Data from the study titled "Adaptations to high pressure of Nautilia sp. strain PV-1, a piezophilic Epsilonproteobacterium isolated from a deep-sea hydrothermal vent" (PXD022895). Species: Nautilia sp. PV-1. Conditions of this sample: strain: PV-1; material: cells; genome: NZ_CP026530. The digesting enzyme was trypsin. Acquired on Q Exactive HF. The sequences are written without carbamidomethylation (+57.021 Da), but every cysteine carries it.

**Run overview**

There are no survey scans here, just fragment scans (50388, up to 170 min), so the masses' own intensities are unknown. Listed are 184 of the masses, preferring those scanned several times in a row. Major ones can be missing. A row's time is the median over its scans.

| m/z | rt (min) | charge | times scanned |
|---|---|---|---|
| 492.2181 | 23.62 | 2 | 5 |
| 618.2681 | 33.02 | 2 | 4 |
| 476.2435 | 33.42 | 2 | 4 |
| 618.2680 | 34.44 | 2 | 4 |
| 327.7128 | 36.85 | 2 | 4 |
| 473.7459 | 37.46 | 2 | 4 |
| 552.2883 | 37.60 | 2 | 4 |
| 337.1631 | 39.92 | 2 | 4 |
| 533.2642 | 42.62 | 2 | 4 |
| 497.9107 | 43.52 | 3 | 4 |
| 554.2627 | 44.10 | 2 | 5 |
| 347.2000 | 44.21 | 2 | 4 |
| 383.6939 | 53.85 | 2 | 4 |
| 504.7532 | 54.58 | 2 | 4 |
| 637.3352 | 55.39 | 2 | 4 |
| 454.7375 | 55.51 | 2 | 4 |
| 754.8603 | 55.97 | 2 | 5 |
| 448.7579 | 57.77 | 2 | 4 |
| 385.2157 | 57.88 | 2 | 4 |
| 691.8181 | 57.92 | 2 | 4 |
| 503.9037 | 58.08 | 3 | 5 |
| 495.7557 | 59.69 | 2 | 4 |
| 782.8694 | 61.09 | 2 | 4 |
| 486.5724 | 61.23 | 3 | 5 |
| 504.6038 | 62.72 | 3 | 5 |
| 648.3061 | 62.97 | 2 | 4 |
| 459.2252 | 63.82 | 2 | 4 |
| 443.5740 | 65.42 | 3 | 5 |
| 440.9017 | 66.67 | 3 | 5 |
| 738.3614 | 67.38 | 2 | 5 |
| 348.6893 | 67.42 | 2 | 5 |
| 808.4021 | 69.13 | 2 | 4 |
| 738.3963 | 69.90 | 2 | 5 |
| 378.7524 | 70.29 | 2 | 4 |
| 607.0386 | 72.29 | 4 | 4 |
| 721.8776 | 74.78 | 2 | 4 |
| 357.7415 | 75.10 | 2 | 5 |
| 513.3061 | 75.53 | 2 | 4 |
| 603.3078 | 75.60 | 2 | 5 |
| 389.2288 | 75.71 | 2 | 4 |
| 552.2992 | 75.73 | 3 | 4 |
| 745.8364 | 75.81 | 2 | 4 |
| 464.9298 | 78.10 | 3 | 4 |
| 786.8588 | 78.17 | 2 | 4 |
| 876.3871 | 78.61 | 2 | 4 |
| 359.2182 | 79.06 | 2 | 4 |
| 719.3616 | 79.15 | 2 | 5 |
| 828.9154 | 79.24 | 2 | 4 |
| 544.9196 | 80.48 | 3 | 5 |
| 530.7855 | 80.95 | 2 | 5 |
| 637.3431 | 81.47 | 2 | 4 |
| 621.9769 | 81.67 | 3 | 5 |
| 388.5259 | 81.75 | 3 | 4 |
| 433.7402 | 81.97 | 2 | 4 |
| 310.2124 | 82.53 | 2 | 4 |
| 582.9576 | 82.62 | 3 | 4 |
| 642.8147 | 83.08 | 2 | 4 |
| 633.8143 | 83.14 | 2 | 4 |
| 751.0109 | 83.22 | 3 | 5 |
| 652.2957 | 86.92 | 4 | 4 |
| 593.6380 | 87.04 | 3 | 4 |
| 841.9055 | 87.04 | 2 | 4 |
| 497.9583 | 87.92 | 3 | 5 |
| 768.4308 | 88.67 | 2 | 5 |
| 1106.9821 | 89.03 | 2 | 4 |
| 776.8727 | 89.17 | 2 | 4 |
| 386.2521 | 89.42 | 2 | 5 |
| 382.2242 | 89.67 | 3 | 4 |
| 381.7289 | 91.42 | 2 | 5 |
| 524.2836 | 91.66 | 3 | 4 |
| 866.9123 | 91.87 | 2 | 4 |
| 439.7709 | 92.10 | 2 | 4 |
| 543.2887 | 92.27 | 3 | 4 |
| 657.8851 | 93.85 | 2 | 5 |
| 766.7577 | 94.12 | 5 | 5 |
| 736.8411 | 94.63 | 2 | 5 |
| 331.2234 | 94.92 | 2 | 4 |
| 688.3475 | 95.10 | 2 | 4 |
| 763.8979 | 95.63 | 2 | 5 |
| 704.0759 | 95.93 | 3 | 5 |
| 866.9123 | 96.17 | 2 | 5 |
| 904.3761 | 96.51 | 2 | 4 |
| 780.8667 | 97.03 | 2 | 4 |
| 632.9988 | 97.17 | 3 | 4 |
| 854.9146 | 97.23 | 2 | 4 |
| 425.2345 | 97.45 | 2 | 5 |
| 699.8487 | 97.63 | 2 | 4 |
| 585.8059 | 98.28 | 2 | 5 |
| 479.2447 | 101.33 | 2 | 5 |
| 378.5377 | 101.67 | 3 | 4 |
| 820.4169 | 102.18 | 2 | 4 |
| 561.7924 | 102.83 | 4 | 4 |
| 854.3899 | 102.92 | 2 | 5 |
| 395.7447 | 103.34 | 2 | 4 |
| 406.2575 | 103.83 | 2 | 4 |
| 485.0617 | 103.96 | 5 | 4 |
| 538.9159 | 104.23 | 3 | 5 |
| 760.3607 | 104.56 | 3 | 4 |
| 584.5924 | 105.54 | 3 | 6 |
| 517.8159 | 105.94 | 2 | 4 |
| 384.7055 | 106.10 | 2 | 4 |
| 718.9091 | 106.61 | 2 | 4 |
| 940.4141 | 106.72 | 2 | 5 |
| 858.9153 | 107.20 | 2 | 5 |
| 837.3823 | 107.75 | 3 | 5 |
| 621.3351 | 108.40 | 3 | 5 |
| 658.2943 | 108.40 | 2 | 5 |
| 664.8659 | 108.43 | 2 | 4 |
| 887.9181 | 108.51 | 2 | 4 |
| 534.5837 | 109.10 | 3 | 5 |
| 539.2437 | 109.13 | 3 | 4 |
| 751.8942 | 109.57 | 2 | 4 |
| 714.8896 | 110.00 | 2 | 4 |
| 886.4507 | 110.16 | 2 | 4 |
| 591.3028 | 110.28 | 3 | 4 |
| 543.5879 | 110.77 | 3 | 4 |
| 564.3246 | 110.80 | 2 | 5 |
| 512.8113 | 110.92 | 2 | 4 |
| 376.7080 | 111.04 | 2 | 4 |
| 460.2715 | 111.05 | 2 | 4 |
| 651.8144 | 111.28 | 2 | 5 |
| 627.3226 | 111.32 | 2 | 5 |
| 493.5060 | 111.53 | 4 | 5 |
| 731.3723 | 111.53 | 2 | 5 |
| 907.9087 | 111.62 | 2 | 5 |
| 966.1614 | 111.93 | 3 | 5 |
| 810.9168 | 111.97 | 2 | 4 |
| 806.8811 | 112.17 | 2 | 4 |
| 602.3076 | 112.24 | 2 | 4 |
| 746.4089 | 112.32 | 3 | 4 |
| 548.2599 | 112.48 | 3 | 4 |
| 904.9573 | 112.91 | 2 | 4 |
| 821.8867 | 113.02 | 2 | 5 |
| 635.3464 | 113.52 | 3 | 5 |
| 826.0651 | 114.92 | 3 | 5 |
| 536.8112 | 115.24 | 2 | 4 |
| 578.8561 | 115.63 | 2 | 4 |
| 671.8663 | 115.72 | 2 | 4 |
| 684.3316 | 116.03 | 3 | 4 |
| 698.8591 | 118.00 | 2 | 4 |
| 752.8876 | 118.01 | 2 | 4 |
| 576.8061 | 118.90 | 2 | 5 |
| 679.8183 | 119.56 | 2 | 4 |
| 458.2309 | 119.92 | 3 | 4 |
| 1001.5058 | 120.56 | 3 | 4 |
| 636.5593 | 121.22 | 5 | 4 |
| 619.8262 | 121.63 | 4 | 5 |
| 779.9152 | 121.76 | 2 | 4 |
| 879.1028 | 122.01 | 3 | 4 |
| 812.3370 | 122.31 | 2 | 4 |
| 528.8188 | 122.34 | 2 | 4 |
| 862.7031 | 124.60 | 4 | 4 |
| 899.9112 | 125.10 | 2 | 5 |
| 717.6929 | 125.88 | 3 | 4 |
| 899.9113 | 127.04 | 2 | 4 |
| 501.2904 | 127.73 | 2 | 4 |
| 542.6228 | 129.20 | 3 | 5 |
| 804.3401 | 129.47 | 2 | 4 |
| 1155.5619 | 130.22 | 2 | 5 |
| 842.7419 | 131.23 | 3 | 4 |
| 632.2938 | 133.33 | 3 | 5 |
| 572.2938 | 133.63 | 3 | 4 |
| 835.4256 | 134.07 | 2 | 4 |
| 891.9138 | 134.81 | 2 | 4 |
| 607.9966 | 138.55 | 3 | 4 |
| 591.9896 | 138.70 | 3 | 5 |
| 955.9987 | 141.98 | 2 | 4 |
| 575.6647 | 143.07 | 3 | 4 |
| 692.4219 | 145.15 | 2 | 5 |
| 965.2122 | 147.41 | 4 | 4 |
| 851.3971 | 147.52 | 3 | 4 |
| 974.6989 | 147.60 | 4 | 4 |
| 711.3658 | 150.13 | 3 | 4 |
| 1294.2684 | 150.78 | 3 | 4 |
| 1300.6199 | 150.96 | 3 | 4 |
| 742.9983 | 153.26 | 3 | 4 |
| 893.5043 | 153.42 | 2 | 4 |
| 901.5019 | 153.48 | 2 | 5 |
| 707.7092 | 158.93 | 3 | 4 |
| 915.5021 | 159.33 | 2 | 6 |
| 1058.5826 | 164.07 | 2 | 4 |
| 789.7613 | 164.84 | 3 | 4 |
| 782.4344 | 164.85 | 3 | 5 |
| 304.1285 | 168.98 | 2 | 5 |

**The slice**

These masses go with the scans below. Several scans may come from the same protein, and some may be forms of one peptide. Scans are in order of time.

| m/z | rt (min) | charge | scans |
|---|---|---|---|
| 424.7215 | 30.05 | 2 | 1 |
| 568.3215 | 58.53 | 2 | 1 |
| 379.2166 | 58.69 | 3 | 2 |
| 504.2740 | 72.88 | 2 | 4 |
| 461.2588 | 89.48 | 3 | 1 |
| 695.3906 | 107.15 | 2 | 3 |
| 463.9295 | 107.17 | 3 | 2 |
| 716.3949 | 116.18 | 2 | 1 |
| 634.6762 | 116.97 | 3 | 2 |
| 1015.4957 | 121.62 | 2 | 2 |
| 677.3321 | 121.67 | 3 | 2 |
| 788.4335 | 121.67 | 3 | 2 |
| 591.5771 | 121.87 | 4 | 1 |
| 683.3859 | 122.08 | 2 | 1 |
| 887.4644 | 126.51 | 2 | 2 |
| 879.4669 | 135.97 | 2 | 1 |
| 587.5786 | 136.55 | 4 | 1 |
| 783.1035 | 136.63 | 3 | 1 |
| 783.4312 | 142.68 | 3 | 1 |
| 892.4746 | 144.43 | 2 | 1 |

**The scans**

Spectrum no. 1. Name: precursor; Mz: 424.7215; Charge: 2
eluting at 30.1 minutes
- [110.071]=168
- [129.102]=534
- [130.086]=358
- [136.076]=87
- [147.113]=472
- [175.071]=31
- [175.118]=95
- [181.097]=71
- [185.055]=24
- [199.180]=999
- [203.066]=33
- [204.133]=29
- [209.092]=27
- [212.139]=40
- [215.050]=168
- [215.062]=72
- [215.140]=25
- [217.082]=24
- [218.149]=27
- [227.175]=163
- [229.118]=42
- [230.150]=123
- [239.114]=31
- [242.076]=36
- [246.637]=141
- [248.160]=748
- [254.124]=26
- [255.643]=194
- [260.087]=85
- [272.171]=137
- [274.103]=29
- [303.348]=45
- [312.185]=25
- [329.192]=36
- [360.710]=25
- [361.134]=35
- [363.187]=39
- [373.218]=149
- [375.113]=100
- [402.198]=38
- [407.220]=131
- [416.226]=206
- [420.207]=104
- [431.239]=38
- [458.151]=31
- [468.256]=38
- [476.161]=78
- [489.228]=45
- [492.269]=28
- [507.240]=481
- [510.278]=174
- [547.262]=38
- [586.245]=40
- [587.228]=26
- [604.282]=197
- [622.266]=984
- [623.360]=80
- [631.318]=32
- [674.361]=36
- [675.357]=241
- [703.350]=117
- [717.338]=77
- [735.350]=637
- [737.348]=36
Leading candidate: ILDSGDTK
Assignment confidence: high
Source protein: DNA-directed RNA polymerase subunit beta' (rpoC, B9L7J7, Nautilia profundicola)
What each peak is:
m/z 129.102: y1-H2O+
m/z 130.086: y1-NH3+
m/z 147.113: y1+
m/z 175.071: internal-DS-CO
m/z 185.055: internal-DS-H2O
m/z 199.180: a2+
m/z 203.066: internal-DS
m/z 217.082: internal-DT
m/z 227.175: b2+
m/z 229.118: internal-LD
m/z 230.150: y2-H2O+
m/z 242.076: internal-DSG-H2O
m/z 248.160: y2+
m/z 254.124: y5++
m/z 260.087: internal-DSG
m/z 274.103: internal-GDT
m/z 361.134: internal-SGDT
m/z 363.187: y3+
m/z 375.113: internal-DSGD
m/z 402.198: y4-H2O+
m/z 420.207: y4+
m/z 489.228: y5-H2O+
m/z 507.240: y5+
m/z 622.266: y6+
m/z 717.338: y7-H2O+
m/z 735.350: y7+

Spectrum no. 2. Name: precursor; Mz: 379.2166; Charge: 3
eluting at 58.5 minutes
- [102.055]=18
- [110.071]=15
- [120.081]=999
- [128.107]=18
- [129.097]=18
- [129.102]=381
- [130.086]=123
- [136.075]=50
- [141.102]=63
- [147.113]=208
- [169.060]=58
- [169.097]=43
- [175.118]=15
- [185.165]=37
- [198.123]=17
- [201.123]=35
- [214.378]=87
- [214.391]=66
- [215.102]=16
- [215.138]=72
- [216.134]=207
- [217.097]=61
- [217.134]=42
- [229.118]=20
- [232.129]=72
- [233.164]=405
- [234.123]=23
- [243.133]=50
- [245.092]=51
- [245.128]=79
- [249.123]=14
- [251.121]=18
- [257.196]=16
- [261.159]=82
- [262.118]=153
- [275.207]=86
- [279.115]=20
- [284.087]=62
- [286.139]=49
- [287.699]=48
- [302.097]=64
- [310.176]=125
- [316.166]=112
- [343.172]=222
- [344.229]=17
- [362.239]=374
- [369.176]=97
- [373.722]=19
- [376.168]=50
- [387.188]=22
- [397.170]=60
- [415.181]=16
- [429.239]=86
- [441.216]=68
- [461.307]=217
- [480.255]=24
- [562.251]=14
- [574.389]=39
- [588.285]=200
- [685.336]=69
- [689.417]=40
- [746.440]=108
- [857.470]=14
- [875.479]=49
Leading candidate: FIEGDLVSKK
Assignment confidence: high
Source protein: DNA-directed RNA polymerase subunit beta' (rpoC, B9L7J7, Nautilia profundicola)
What each peak is:
m/z 102.055: immonium E
m/z 120.081: immonium F
m/z 129.102: y1-H2O+
m/z 130.086: y1-NH3+
m/z 147.113: y1+
m/z 198.123: internal-SK-H2O
m/z 201.123: internal-DL-CO
m/z 215.138: internal-IE-CO
m/z 216.134: internal-SK
m/z 229.118: internal-DL
m/z 233.164: a2+
m/z 243.133: internal-IE
m/z 257.196: y2-H2O+
m/z 261.159: b2+
m/z 275.207: y2+
m/z 284.087: internal-EGD-H2O
m/z 286.139: internal-GDL
m/z 287.699: y5++
m/z 302.097: internal-EGD
m/z 344.229: y3-H2O+
m/z 362.239: y3+
m/z 373.722: y7++
m/z 415.181: internal-IEGD
m/z 429.239: y8-H2O++
m/z 461.307: y4+
m/z 562.251: b5+
m/z 574.389: y5+
m/z 689.417: y6+
m/z 746.440: y7+
m/z 857.470: y8-H2O+
m/z 875.479: y8+

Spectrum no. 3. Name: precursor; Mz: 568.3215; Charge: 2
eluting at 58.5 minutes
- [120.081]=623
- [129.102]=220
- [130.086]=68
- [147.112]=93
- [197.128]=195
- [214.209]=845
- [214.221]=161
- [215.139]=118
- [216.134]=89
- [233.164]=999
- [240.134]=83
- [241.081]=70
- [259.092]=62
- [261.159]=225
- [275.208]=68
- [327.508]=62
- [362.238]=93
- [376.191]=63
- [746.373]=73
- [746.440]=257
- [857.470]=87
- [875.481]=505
The same neutral mass as scan 2, at another charge and at about the same time. Recurring here: scan 2's b2+, y1+, y2+, y3+, y7+ and y8+.
Leading candidate: FIEGDLVSKK
Assignment confidence: high
Source protein: DNA-directed RNA polymerase subunit beta' (rpoC, B9L7J7, Nautilia profundicola)
What each peak is:
m/z 120.081: immonium F
m/z 129.102: y1-H2O+
m/z 130.086: y1-NH3+
m/z 147.112: y1+
m/z 216.134: internal-SK
m/z 233.164: a2+
m/z 261.159: b2+
m/z 275.208: y2+
m/z 362.238: y3+
m/z 746.440: y7+
m/z 857.470: y8-H2O+
m/z 875.481: y8+

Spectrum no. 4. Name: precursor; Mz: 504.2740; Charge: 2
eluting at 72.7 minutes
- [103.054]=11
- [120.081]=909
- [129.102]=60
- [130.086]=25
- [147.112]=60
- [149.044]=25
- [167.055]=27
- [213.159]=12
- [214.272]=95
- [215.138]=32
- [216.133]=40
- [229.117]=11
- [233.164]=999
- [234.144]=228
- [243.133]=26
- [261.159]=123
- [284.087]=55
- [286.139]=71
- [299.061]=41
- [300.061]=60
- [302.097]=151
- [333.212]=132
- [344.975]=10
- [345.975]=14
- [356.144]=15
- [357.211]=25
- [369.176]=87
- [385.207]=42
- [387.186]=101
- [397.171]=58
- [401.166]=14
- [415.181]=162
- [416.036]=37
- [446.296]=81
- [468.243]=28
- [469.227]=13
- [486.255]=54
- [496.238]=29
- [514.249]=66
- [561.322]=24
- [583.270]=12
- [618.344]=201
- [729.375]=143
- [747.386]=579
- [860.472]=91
Relative to scan 2, this peptide measures about 128.09 Da lighter. Shared peaks include scan 2's b2+ and y1+. Moved by the same mass: that scan's y3+ to 234.144 (y2+ here), y4+ to 333.212 (y3+ here), y5+ to 446.296 (y4+ here), y6+ to 561.322 (y5+ here), y7+ to 618.344 (y6+ here).
Leading candidate: FIEGDLVSK
Assignment confidence: high
Source protein: DNA-directed RNA polymerase subunit beta' (rpoC, B9L7J7, Nautilia profundicola)
What each peak is:
m/z 120.081: immonium F
m/z 129.102: y1-H2O+
m/z 130.086: y1-NH3+
m/z 147.112: y1+
m/z 213.159: internal-LV
m/z 215.138: y4-NH3++
m/z 216.133: y2-H2O+
m/z 229.117: internal-DL
m/z 233.164: a2+
m/z 234.144: y2+
m/z 243.133: internal-IE
m/z 261.159: b2+
m/z 284.087: internal-EGD-H2O
m/z 286.139: internal-GDL
m/z 302.097: internal-EGD
m/z 333.212: y3+
m/z 385.207: internal-GDLV
m/z 415.181: internal-IEGD
m/z 446.296: y4+
m/z 561.322: y5+
m/z 618.344: y6+
m/z 729.375: y7-H2O+
m/z 747.386: y7+
m/z 860.472: y8+

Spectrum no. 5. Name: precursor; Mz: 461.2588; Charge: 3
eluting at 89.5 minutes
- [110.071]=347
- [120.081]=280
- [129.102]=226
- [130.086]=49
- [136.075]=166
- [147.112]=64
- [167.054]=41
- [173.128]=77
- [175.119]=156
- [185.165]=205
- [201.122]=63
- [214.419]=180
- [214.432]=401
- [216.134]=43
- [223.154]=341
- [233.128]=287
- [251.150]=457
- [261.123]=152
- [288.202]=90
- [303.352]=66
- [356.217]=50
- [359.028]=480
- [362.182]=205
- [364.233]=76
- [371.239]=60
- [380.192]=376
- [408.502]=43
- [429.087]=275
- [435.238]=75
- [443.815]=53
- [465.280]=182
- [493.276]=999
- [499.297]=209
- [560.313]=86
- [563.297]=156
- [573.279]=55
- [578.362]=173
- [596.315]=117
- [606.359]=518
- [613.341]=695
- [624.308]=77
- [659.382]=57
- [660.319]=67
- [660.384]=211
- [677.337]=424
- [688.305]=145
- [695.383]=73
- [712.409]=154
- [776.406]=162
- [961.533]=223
Leading candidate: HIELIVNQM[Oxidation]LR
Assignment confidence: high
Source protein: DNA-directed RNA polymerase subunit beta' (rpoC, B9L7J7, Nautilia profundicola)
What each peak is:
m/z 110.071: immonium H
m/z 175.119: y1+
m/z 223.154: a2+
m/z 251.150: b2+
m/z 288.202: y2+
m/z 356.217: internal-IEL
m/z 362.182: b3-H2O+
m/z 371.239: y3-CH4SO+
m/z 380.192: b3+
m/z 435.238: y3+
m/z 465.280: a4+
m/z 493.276: b4+
m/z 499.297: y4-CH4SO+
m/z 563.297: y4+
m/z 578.362: a5+
m/z 606.359: b5+
m/z 613.341: y5-CH4SO+
m/z 677.337: y5+
m/z 712.409: y6-CH4SO+
m/z 776.406: y6+

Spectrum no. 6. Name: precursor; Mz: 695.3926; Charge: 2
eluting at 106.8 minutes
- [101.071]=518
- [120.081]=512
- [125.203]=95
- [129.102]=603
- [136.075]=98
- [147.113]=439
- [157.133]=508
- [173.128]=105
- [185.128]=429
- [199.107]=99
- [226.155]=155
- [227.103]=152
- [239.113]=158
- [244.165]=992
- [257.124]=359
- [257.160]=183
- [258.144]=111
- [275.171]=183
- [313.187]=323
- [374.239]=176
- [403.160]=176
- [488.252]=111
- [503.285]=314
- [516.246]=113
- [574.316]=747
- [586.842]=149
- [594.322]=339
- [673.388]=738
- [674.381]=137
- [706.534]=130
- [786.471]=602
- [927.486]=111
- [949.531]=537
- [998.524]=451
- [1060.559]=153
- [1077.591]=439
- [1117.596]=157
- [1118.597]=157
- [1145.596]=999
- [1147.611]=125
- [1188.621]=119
Leading candidate: ALQQYIVAEVQK
Assignment confidence: high
Source protein: DNA-directed RNA polymerase subunit beta' (rpoC, B9L7J7, Nautilia profundicola)
What each peak is:
m/z 101.071: immonium Q
m/z 129.102: y1-H2O+
m/z 136.075: immonium Y
m/z 147.113: y1+
m/z 157.133: a2+
m/z 185.128: b2+
m/z 257.124: internal-QQ
m/z 257.160: y2-H2O+
m/z 258.144: y2-NH3+
m/z 275.171: y2+
m/z 313.187: b3+
m/z 374.239: y3+
m/z 503.285: y4+
m/z 574.316: y5+
m/z 594.322: y10-H2O++
m/z 673.388: y6+
m/z 786.471: y7+
m/z 949.531: y8+
m/z 998.524: b9-H2O+
m/z 1060.559: y9-NH3+
m/z 1077.591: y9+
m/z 1188.621: y10-NH3+

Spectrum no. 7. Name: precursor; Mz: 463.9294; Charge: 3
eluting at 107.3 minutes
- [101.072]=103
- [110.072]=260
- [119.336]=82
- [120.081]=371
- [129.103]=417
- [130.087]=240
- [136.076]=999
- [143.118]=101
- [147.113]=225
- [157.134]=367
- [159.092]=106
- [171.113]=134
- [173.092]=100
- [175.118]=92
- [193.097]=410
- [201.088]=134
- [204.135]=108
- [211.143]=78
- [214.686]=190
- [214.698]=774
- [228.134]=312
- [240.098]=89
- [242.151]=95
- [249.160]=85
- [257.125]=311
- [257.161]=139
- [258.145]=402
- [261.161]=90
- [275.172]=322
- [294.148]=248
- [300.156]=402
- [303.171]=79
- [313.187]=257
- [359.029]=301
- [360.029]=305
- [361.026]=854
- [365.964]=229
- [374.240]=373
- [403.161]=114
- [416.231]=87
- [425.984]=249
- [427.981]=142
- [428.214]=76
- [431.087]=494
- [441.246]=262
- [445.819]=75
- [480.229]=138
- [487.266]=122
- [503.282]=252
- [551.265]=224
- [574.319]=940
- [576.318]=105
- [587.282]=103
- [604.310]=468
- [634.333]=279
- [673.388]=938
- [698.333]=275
Same neutral mass as scan 6, in a different charge state. Recurring here: scan 6's b3+, y1+, y2+, y3+, y4+, y5+ and y6+.
Leading candidate: ALQQYIVAEVQK
Assignment confidence: high
Source protein: DNA-directed RNA polymerase subunit beta' (rpoC, B9L7J7, Nautilia profundicola)
What each peak is:
m/z 101.072: immonium Q
m/z 129.103: y1-H2O+
m/z 130.087: y1-NH3+
m/z 136.076: immonium Y
m/z 147.113: y1+
m/z 157.134: a2+
m/z 257.161: y2-H2O+
m/z 258.145: y2-NH3+
m/z 275.172: y2+
m/z 300.156: internal-VAE
m/z 313.187: b3+
m/z 374.240: y3+
m/z 428.214: internal-AEVQ
m/z 441.246: b4+
m/z 503.282: y4+
m/z 574.319: y5+
m/z 576.318: a5+
m/z 587.282: b5-NH3+
m/z 604.310: b5+
m/z 673.388: y6+

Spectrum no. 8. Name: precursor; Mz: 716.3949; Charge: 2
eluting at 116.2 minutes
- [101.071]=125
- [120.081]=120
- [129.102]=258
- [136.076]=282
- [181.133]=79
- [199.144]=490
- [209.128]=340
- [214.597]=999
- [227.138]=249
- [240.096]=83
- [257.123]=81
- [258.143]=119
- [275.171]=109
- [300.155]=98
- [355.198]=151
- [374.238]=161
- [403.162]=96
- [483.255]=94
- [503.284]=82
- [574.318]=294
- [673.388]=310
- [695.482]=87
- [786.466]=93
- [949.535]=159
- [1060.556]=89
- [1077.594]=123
Compared with scan 6, the neutral mass is about 42.00 Da heavier. Recurring here: scan 6's y2+, y3+, y4+, y5+, y6+, y7+, y8+ and y9+. Moved by the same mass: scan 6's b2+ to 227.138, b3+ to 355.198.
Leading candidate: [Acetyl]-ALQQYIVAEVQK
Assignment confidence: fairly high
Source protein: DNA-directed RNA polymerase subunit beta' (rpoC, B9L7J7, Nautilia profundicola)
What each peak is:
m/z 101.071: immonium Q
m/z 129.102: y1-H2O+
m/z 136.076: immonium Y
m/z 199.144: a2+
m/z 209.128: b2-H2O+
m/z 227.138: b2+
m/z 257.123: internal-QQ
m/z 258.143: y2-NH3+
m/z 275.171: y2+
m/z 300.155: internal-VAE
m/z 355.198: b3+
m/z 374.238: y3+
m/z 483.255: b4+
m/z 503.284: y4+
m/z 574.318: y5+
m/z 673.388: y6+
m/z 786.466: y7+
m/z 949.535: y8+
m/z 1060.556: y9-NH3+
m/z 1077.594: y9+

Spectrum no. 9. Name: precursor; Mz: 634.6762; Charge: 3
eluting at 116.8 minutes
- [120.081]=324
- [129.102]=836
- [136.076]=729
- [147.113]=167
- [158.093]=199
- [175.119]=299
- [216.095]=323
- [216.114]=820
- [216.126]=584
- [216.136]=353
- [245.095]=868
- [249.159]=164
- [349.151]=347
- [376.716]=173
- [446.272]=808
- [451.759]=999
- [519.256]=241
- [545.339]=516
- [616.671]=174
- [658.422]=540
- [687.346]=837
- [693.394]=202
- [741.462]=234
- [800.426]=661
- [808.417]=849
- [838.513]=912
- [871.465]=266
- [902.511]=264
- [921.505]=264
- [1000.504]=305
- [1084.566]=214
Leading candidate: KFGGEPAIAEPM[Oxidation]LVGITR
Assignment confidence: high
Source protein: DNA-directed RNA polymerase subunit beta' (rpoC, B9L7J7, Nautilia profundicola)
What each peak is:
m/z 120.081: immonium F
m/z 158.093: y1-NH3+
m/z 175.119: y1+
m/z 245.095: internal-PM[Oxidation]
m/z 446.272: y4+
m/z 451.759: y8++
m/z 519.256: b5+
m/z 545.339: y5+
m/z 658.422: y6+
m/z 687.346: b7+
m/z 741.462: y7-CH4SO+
m/z 800.426: b8+
m/z 838.513: y8-CH4SO+
m/z 871.465: b9+
m/z 902.511: y8+
m/z 1000.504: b10+

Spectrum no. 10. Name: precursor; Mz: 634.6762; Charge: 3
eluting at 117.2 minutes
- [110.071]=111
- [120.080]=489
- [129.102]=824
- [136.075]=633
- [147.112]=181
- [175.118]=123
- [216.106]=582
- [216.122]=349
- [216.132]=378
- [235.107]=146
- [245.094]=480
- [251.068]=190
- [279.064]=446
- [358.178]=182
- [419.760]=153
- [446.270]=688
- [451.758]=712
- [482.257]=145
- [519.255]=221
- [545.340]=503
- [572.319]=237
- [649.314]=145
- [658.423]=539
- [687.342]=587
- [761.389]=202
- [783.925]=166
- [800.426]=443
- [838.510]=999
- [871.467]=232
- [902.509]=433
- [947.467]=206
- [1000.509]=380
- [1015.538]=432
The same precursor as scan 9 and at about the same time. Shared peaks include scan 9's b9+, b10+, y1+, y4+, y5+, y6+, y8+ and y8++.
Leading candidate: KFGGEPAIAEPM[Oxidation]LVGITR
Assignment confidence: high
Source protein: DNA-directed RNA polymerase subunit beta' (rpoC, B9L7J7, Nautilia profundicola)
What each peak is:
m/z 120.080: immonium F
m/z 175.118: y1+
m/z 245.094: internal-PM[Oxidation]
m/z 358.178: internal-PM[Oxidation]L
m/z 419.760: y8-CH4SO++
m/z 446.270: y4+
m/z 451.758: y8++
m/z 482.257: internal-PAIAE
m/z 519.255: b5+
m/z 545.340: y5+
m/z 658.423: y6+
m/z 687.342: b7+
m/z 800.426: b8+
m/z 838.510: y8-CH4SO+
m/z 871.467: b9+
m/z 902.509: y8+
m/z 1000.509: b10+

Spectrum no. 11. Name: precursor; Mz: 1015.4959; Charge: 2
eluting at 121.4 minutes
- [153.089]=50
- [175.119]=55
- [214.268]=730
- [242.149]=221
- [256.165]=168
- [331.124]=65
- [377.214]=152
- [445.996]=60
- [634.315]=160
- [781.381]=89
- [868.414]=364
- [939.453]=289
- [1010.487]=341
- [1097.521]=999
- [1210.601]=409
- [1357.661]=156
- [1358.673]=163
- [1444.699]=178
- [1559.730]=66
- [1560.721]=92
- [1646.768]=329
Leading candidate: AAIQSDSFISAASFQETTR
Assignment confidence: high
Source protein: DNA-directed RNA polymerase subunit beta' (rpoC, B9L7J7, Nautilia profundicola)
What each peak is:
m/z 175.119: y1+
m/z 242.149: internal-IQ
m/z 256.165: b3+
m/z 331.124: internal-QSD
m/z 377.214: y3+
m/z 634.315: y5+
m/z 781.381: y6+
m/z 868.414: y7+
m/z 939.453: y8+
m/z 1010.487: y9+
m/z 1097.521: y10+
m/z 1210.601: y11+
m/z 1357.661: y12+
m/z 1358.673: y12+ isotope
m/z 1444.699: y13+
m/z 1559.730: y14+
m/z 1560.721: y14+ isotope
m/z 1646.768: y15+

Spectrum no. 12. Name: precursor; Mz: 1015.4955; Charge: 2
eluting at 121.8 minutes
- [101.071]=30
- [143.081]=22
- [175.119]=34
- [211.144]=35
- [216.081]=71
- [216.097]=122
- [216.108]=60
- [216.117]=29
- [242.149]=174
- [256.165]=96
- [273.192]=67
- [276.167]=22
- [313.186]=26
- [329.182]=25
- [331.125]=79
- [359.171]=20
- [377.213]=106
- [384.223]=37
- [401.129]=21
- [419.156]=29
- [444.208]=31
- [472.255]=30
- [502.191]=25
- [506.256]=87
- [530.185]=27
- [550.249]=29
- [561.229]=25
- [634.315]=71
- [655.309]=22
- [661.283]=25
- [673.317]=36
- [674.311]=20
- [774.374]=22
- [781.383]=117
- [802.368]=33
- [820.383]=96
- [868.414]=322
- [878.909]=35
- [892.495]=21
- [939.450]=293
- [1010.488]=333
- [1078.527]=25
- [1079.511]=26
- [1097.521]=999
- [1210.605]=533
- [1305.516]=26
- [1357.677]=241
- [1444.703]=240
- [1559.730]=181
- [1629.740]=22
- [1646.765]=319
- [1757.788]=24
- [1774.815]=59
Same precursor as scan 11 and at about the same time. The peaks in common include scan 11's y8+, y9+, y10+, y11+, y12+, y13+, y14+ and y15+.
Leading candidate: AAIQSDSFISAASFQETTR
Assignment confidence: high
Source protein: DNA-directed RNA polymerase subunit beta' (rpoC, B9L7J7, Nautilia profundicola)
What each peak is:
m/z 101.071: immonium Q
m/z 143.081: b2+
m/z 175.119: y1+
m/z 216.097: internal-QS
m/z 242.149: internal-IQ
m/z 256.165: b3+
m/z 276.167: y2+
m/z 313.186: internal-AIQ
m/z 329.182: internal-IQS
m/z 331.125: internal-QSD
m/z 377.213: y3+
m/z 384.223: b4+
m/z 444.208: internal-IQSD
m/z 506.256: y4+
m/z 634.315: y5+
m/z 655.309: b7-H2O+
m/z 673.317: b7+
m/z 781.383: y6+
m/z 802.368: b8-H2O+
m/z 820.383: b8+
m/z 868.414: y7+
m/z 878.909: y16-H2O++
m/z 939.450: y8+
m/z 1010.488: y9+
m/z 1079.511: y10-H2O+
m/z 1097.521: y10+
m/z 1210.605: y11+
m/z 1357.677: y12+
m/z 1444.703: y13+
m/z 1559.730: y14+
m/z 1629.740: y15-NH3+
m/z 1646.765: y15+
m/z 1757.788: y16-NH3+
m/z 1774.815: y16+

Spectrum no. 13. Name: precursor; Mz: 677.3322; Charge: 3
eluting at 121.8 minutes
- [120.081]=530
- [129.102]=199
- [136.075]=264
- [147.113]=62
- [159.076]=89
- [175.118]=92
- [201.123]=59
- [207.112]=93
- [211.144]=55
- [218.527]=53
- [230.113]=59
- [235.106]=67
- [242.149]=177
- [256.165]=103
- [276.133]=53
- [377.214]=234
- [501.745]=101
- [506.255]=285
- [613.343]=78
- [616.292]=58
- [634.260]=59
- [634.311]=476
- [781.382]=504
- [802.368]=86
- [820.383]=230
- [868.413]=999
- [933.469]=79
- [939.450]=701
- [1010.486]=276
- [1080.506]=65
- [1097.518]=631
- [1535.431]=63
The same neutral mass as scan 12, at another charge and at about the same time. Shared peaks include that scan's y3+, y4+, y5+, y6+, y7+, y8+, y9+ and y10+.
Leading candidate: AAIQSDSFISAASFQETTR
Assignment confidence: high
Source protein: DNA-directed RNA polymerase subunit beta' (rpoC, B9L7J7, Nautilia profundicola)
What each peak is:
m/z 120.081: immonium F
m/z 159.076: internal-SA
m/z 175.118: y1+
m/z 201.123: internal-IS
m/z 207.112: internal-SF-CO
m/z 230.113: internal-SAA
m/z 235.106: internal-SF
m/z 242.149: internal-IQ
m/z 256.165: b3+
m/z 276.133: internal-FQ
m/z 377.214: y3+
m/z 506.255: y4+
m/z 634.311: y5+
m/z 781.382: y6+
m/z 802.368: b8-H2O+
m/z 820.383: b8+
m/z 868.413: y7+
m/z 933.469: b9+
m/z 939.450: y8+
m/z 1010.486: y9+
m/z 1097.518: y10+

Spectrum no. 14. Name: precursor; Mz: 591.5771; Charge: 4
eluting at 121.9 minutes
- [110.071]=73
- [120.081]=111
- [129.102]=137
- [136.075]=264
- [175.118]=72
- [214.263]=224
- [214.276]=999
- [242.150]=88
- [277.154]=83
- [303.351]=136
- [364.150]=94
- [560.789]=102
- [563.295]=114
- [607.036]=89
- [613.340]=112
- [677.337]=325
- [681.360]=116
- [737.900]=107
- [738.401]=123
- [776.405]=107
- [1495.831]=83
Relative to scan 5, this peptide measures about 981.52 Da heavier. The peaks in common include scan 5's y1+, y4+, y5+ and y6+.
Leading candidate: LQGVNINDKHIELIVNQM[Oxidation]LR
Assignment confidence: fairly high
Source protein: DNA-directed RNA polymerase subunit beta' (rpoC, B9L7J7, Nautilia profundicola)
What each peak is:
m/z 110.071: immonium H
m/z 175.118: y1+
m/z 242.150: b2+
m/z 563.295: y4+
m/z 613.340: y5-CH4SO+
m/z 677.337: y5+
m/z 681.360: b12++
m/z 737.900: b13++
m/z 738.401: b13++ isotope
m/z 776.405: y6+

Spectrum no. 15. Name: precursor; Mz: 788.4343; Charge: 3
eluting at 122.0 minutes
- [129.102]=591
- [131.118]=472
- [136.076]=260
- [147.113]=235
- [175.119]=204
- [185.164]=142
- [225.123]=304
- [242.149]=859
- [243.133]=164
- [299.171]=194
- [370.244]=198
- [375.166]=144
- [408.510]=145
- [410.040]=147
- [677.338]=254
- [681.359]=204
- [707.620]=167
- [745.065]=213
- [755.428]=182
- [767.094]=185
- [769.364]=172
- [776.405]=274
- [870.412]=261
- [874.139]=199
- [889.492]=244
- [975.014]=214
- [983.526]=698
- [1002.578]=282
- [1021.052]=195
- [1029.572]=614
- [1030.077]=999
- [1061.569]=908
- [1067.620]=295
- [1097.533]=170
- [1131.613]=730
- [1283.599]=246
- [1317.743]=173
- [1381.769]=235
The same neutral mass as scan 14, at another charge and at about the same time. The peaks in common include that scan's b2+, b12++, y1+, y5+ and y6+.
Leading candidate: LQGVNINDKHIELIVNQM[Oxidation]LR
Assignment confidence: high
Source protein: DNA-directed RNA polymerase subunit beta' (rpoC, B9L7J7, Nautilia profundicola)
What each peak is:
m/z 175.119: y1+
m/z 225.123: b2-NH3+
m/z 242.149: b2+
m/z 243.133: internal-IE
m/z 299.171: b3+
m/z 677.338: y5+
m/z 681.359: b12++
m/z 755.428: y12++
m/z 767.094: precursor-CH4SO+++
m/z 776.405: y6+
m/z 889.492: y7+
m/z 975.014: y16-NH3++
m/z 983.526: y16++
m/z 1002.578: y8+
m/z 1029.572: y18-CH4SO++
m/z 1030.077: y18-CH4SO++ isotope
m/z 1061.569: y18++
m/z 1067.620: y9-CH4SO+
m/z 1131.613: y9+
m/z 1381.769: y11+

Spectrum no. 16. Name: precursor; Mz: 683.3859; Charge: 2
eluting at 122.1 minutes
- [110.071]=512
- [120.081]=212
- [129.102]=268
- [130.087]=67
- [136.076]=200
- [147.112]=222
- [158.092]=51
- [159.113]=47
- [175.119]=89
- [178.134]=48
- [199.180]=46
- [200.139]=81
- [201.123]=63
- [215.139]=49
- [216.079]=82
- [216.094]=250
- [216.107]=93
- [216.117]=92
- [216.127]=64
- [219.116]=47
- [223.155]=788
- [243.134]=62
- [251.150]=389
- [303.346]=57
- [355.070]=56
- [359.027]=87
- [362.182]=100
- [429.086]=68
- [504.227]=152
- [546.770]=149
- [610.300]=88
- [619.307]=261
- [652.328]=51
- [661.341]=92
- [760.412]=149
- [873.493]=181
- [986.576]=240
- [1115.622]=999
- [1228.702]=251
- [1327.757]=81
Against scan 5, the neutral mass is about 16.00 Da lighter. Recurring here: that scan's b2+ and y1+. Shifted by that mass: that scan's y5+ to 661.341, y6+ to 760.412.
Leading candidate: HIELIVNQMLR
Assignment confidence: high
Source protein: DNA-directed RNA polymerase subunit beta' (rpoC, B9L7J7, Nautilia profundicola)
What each peak is:
m/z 110.071: immonium H
m/z 158.092: y1-NH3+
m/z 175.119: y1+
m/z 215.139: internal-IE-CO
m/z 223.155: a2+
m/z 243.134: internal-IE
m/z 251.150: b2+
m/z 362.182: b3-H2O+
m/z 661.341: y5+
m/z 760.412: y6+
m/z 873.493: y7+
m/z 986.576: y8+
m/z 1115.622: y9+
m/z 1228.702: y10+

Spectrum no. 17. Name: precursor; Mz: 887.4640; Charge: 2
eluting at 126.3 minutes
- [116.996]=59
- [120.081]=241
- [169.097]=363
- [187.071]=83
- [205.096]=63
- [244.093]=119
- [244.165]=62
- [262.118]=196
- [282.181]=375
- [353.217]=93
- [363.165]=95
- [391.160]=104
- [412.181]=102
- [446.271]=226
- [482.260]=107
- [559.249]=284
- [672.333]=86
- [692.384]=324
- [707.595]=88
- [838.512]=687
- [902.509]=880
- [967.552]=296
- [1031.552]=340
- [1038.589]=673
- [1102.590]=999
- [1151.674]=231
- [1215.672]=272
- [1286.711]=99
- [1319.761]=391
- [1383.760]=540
Compared with scan 9, the neutral mass is about 128.09 Da lighter. The peaks in common include that scan's y4+ and y8+. Shifted by that mass: scan 9's b5+ to 391.160 (b4+ here), b7+ to 559.249 (b6+ here), b8+ to 672.333 (b7+ here).
Leading candidate: FGGEPAIAEPM[Oxidation]LVGITR
Assignment confidence: high
Source protein: DNA-directed RNA polymerase subunit beta' (rpoC, B9L7J7, Nautilia profundicola)
What each peak is:
m/z 120.081: immonium F
m/z 169.097: internal-PA
m/z 187.071: internal-GE
m/z 205.096: b2+
m/z 244.093: internal-GGE
m/z 262.118: b3+
m/z 282.181: internal-PAI
m/z 353.217: internal-PAIA
m/z 363.165: a4+
m/z 391.160: b4+
m/z 446.271: y4+
m/z 482.260: internal-PAIAE
m/z 559.249: b6+
m/z 672.333: b7+
m/z 692.384: y13++
m/z 838.512: y8-CH4SO+
m/z 902.509: y8+
m/z 967.552: y9-CH4SO+
m/z 1031.552: y9+
m/z 1038.589: y10-CH4SO+
m/z 1102.590: y10+
m/z 1151.674: y11-CH4SO+
m/z 1215.672: y11+
m/z 1286.711: y12+
m/z 1319.761: y13-CH4SO+
m/z 1383.760: y13+

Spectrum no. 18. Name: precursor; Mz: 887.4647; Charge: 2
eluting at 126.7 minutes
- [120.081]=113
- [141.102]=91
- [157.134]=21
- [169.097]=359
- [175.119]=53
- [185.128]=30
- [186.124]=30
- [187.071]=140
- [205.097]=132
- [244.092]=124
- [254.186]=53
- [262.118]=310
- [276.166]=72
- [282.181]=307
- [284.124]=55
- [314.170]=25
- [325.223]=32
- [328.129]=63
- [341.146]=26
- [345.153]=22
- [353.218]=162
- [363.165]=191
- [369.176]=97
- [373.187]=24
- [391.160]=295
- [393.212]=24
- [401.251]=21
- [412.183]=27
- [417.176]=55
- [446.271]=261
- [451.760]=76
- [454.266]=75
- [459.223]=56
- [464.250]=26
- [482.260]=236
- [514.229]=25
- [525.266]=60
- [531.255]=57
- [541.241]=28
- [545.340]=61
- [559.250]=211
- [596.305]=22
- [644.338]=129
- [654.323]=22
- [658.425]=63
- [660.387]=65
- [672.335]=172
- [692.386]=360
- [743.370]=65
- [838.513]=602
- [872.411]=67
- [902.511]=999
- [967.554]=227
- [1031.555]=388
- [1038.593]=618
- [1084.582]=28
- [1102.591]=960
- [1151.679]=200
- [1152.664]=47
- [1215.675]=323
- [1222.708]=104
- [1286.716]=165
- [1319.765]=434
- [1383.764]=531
Same precursor as scan 17 and at about the same time. Shared peaks include scan 17's y4+, y8+, y9+, y10+, y11+, y12+, y13+ and y13++.
Leading candidate: FGGEPAIAEPM[Oxidation]LVGITR
Assignment confidence: high
Source protein: DNA-directed RNA polymerase subunit beta' (rpoC, B9L7J7, Nautilia profundicola)
What each peak is:
m/z 120.081: immonium F
m/z 141.102: internal-PA-CO
m/z 157.134: internal-AI-CO
m/z 169.097: internal-PA
m/z 175.119: y1+
m/z 185.128: internal-AI
m/z 187.071: internal-GE
m/z 205.097: b2+
m/z 244.092: internal-GGE
m/z 262.118: b3+
m/z 276.166: y2+
m/z 282.181: internal-PAI
m/z 284.124: internal-GEP
m/z 314.170: internal-IAE
m/z 341.146: internal-GGEP
m/z 353.218: internal-PAIA
m/z 363.165: a4+
m/z 391.160: b4+
m/z 446.271: y4+
m/z 451.760: y8++
m/z 482.260: internal-PAIAE
m/z 531.255: a6+
m/z 541.241: b6-H2O+
m/z 545.340: y5+
m/z 559.250: b6+
m/z 644.338: a7+
m/z 654.323: b7-H2O+
m/z 658.425: y6+
m/z 660.387: y13-CH4SO++
m/z 672.335: b7+
m/z 692.386: y13++
m/z 743.370: b8+
m/z 838.513: y8-CH4SO+
m/z 872.411: b9+
m/z 902.511: y8+
m/z 967.554: y9-CH4SO+
m/z 1031.555: y9+
m/z 1038.593: y10-CH4SO+
m/z 1084.582: y10-H2O+
m/z 1102.591: y10+
m/z 1151.679: y11-CH4SO+
m/z 1215.675: y11+
m/z 1222.708: y12-CH4SO+
m/z 1286.716: y12+
m/z 1319.765: y13-CH4SO+
m/z 1383.764: y13+

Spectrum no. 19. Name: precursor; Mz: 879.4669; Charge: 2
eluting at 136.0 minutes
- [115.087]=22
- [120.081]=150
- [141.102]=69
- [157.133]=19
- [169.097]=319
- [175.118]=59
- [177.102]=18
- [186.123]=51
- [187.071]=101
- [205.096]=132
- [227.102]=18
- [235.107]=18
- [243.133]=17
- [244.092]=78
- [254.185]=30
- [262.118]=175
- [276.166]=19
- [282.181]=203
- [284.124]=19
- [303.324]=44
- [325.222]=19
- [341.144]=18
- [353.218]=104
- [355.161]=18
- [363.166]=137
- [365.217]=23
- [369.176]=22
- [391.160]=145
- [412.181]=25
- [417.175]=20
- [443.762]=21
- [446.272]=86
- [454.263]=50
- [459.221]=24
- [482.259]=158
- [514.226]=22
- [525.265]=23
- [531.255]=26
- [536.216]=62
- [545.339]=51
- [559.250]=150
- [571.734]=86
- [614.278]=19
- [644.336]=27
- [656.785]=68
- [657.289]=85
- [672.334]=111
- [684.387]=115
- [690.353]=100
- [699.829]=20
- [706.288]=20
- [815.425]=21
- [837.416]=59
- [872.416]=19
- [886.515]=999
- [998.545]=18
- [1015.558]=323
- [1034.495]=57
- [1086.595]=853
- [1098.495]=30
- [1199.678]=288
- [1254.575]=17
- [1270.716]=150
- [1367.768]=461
Relative to scan 17, this peptide measures about 15.99 Da lighter. The peaks in common include that scan's b2+, b3+, b4+, b6+, b7+ and y4+. Shifted by that mass: scan 17's y8+ to 886.515, y9+ to 1015.558, y10+ to 1086.595, y11+ to 1199.678, y12+ to 1270.716.
Leading candidate: FGGEPAIAEPMLVGITR
Assignment confidence: high
Source protein: DNA-directed RNA polymerase subunit beta' (rpoC, B9L7J7, Nautilia profundicola)
What each peak is:
m/z 120.081: immonium F
m/z 141.102: internal-PA-CO
m/z 169.097: internal-PA
m/z 175.118: y1+
m/z 177.102: a2+
m/z 187.071: internal-GE
m/z 205.096: b2+
m/z 227.102: internal-EP
m/z 244.092: internal-GGE
m/z 262.118: b3+
m/z 276.166: y2+
m/z 282.181: internal-PAI
m/z 284.124: internal-GEP
m/z 341.144: internal-GGEP
m/z 353.218: internal-PAIA
m/z 355.161: internal-GEPA
m/z 363.166: a4+
m/z 391.160: b4+
m/z 443.762: y8++
m/z 446.272: y4+
m/z 482.259: internal-PAIAE
m/z 531.255: a6+
m/z 545.339: y5+
m/z 559.250: b6+
m/z 644.336: a7+
m/z 672.334: b7+
m/z 684.387: y13++
m/z 872.416: b9+
m/z 886.515: y8+
m/z 1015.558: y9+
m/z 1086.595: y10+
m/z 1199.678: y11+
m/z 1270.716: y12+
m/z 1367.768: y13+

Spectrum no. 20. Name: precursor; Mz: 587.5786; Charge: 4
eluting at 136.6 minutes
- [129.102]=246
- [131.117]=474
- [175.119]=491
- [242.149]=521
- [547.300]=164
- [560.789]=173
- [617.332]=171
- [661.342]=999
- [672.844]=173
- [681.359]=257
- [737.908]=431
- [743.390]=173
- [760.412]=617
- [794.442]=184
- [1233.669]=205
Relative to scan 14, this peptide measures about 15.99 Da lighter. Shared peaks include scan 14's b2+, b12++, b13++ and y1+. Moved by the same mass: scan 14's y4+ to 547.300, y5+ to 661.342, y6+ to 760.412.
Leading candidate: LQGVNINDKHIELIVNQMLR
Assignment confidence: fairly high
Source protein: DNA-directed RNA polymerase subunit beta' (rpoC, B9L7J7, Nautilia profundicola)
What each peak is:
m/z 175.119: y1+
m/z 242.149: b2+
m/z 547.300: y4+
m/z 661.342: y5+
m/z 672.844: b12-NH3++
m/z 681.359: b12++
m/z 737.908: b13++
m/z 743.390: y6-NH3+
m/z 760.412: y6+
m/z 794.442: b14++

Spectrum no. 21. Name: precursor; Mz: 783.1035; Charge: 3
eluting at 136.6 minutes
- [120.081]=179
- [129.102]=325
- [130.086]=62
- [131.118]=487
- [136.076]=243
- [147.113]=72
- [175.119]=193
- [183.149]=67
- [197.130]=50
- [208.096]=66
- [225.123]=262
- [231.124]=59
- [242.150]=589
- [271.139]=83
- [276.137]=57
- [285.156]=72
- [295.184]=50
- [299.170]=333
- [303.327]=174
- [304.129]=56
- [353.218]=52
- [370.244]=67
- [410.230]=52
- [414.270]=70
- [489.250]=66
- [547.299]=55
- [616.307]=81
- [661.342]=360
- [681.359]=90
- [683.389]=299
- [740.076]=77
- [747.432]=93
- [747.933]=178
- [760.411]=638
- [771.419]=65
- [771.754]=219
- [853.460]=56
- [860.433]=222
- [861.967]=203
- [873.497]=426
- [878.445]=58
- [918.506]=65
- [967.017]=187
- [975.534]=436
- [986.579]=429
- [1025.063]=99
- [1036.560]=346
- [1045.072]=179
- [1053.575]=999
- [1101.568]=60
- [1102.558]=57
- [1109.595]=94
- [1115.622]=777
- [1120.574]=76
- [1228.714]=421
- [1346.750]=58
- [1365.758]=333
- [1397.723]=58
The same neutral mass as scan 20, at another charge and at about the same time. Recurring here: scan 20's b2+, b12++, y1+, y4+, y5+ and y6+.
Leading candidate: LQGVNINDKHIELIVNQMLR
Assignment confidence: high
Source protein: DNA-directed RNA polymerase subunit beta' (rpoC, B9L7J7, Nautilia profundicola)
What each peak is:
m/z 175.119: y1+
m/z 225.123: b2-NH3+
m/z 242.150: b2+
m/z 271.139: internal-GVN
m/z 285.156: internal-QGV
m/z 299.170: b3+
m/z 547.299: y4+
m/z 661.342: y5+
m/z 681.359: b12++
m/z 683.389: y11++
m/z 747.432: y12++
m/z 760.411: y6+
m/z 853.460: y14-NH3++
m/z 861.967: y14++
m/z 873.497: y7+
m/z 918.506: y15++
m/z 967.017: y16-NH3++
m/z 975.534: y16++
m/z 986.579: y8+
m/z 1025.063: y17++
m/z 1053.575: y18++
m/z 1101.568: b10-H2O+
m/z 1102.558: b10-NH3+
m/z 1115.622: y9+
m/z 1228.714: y10+
m/z 1365.758: y11+

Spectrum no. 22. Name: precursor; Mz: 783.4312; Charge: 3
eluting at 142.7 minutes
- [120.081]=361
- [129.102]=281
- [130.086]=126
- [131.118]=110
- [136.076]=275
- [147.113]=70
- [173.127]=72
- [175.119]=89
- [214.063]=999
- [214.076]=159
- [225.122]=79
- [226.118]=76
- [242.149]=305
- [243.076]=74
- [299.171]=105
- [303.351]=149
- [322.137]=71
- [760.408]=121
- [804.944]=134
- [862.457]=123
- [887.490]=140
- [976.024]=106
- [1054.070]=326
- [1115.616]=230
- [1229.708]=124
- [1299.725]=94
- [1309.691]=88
Compared with scan 21, the neutral mass is about 0.98 Da heavier. Shared peaks include scan 21's b2+, b3+, y1+, y6+ and y9+. Moved by the same mass, divided by the ion's charge: that scan's y14++ to 862.457, y16++ to 976.024, y18++ to 1054.070.
Leading candidate: LQGVNIN[Deamidated]DKHIELIVNQMLR
Assignment confidence: fairly high
Source protein: DNA-directed RNA polymerase subunit beta' (rpoC, B9L7J7, Nautilia profundicola)
What each peak is:
m/z 175.119: y1+
m/z 225.122: b2-NH3+
m/z 242.149: b2+
m/z 299.171: b3+
m/z 760.408: y6+
m/z 804.944: y13++
m/z 862.457: y14++
m/z 976.024: y16++
m/z 1054.070: y18++
m/z 1115.616: y9+

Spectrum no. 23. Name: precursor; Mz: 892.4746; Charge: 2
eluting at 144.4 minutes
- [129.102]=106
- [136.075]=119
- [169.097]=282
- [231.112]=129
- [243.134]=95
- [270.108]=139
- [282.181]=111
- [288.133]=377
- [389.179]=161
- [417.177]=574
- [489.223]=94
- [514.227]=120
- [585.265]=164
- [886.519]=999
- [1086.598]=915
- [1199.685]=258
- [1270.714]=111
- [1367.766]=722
Leading candidate: [Delta:H(2)C(2)]-FGGEPAIAEPMLVGITR
Assignment confidence: low
Source protein: DNA-directed RNA polymerase subunit beta' (rpoC, B9L7J7, Nautilia profundicola), if the peptide is right
What each peak is:
m/z 169.097: internal-PA
m/z 231.112: b2+
m/z 282.181: internal-PAI
m/z 288.133: b3+
m/z 389.179: a4+
m/z 417.177: b4+
m/z 514.227: b5+
m/z 585.265: b6+
m/z 886.519: y8+
m/z 1086.598: y10+
m/z 1199.685: y11+
m/z 1270.714: y12+
m/z 1367.766: y13+

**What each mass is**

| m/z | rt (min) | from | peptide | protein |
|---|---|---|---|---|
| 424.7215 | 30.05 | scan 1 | ILDSGDTK | rpoC |
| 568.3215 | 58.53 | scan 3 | FIEGDLVSKK | rpoC |
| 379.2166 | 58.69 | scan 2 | FIEGDLVSKK | rpoC |
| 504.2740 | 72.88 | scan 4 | FIEGDLVSK | rpoC |
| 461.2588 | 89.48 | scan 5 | HIELIVNQM[Oxidation]LR | rpoC |
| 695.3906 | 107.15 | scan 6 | ALQQYIVAEVQK | rpoC |
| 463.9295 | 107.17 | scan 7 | ALQQYIVAEVQK | rpoC |
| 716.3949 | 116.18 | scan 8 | [Acetyl]-ALQQYIVAEVQK | rpoC |
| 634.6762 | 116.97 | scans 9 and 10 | KFGGEPAIAEPM[Oxidation]LVGITR | rpoC |
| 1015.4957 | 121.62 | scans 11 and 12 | AAIQSDSFISAASFQETTR | rpoC |
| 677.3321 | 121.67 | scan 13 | AAIQSDSFISAASFQETTR | rpoC |
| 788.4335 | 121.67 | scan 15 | LQGVNINDKHIELIVNQM[Oxidation]LR | rpoC |
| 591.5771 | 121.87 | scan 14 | LQGVNINDKHIELIVNQM[Oxidation]LR | rpoC |
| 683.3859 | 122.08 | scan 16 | HIELIVNQMLR | rpoC |
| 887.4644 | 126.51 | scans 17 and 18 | FGGEPAIAEPM[Oxidation]LVGITR | rpoC |
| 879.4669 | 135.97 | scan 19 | FGGEPAIAEPMLVGITR | rpoC |
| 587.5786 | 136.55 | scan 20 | LQGVNINDKHIELIVNQMLR | rpoC |
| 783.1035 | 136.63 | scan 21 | LQGVNINDKHIELIVNQMLR | rpoC |
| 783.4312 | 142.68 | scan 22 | LQGVNIN[Deamidated]DKHIELIVNQMLR | rpoC |
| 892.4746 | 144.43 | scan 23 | [Delta:H(2)C(2)]-FGGEPAIAEPMLVGITR (only a guess) | rpoC, if the peptide is right |

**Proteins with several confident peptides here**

- Scans 1, 2, 3, 4, 5, 6, 7, 8, 9, 10, 11, 12, 13, 14, 15, 16, 17, 18, 19, 20, 21 and 22: 9 peptides of DNA-directed RNA polymerase subunit beta' (rpoC, B9L7J7, Nautilia profundicola). These scans cover residues 1352-1363, 1367-1386, 1390-1407 and 1418-1454 of its 1500 residues. Scan 23 may belong here too.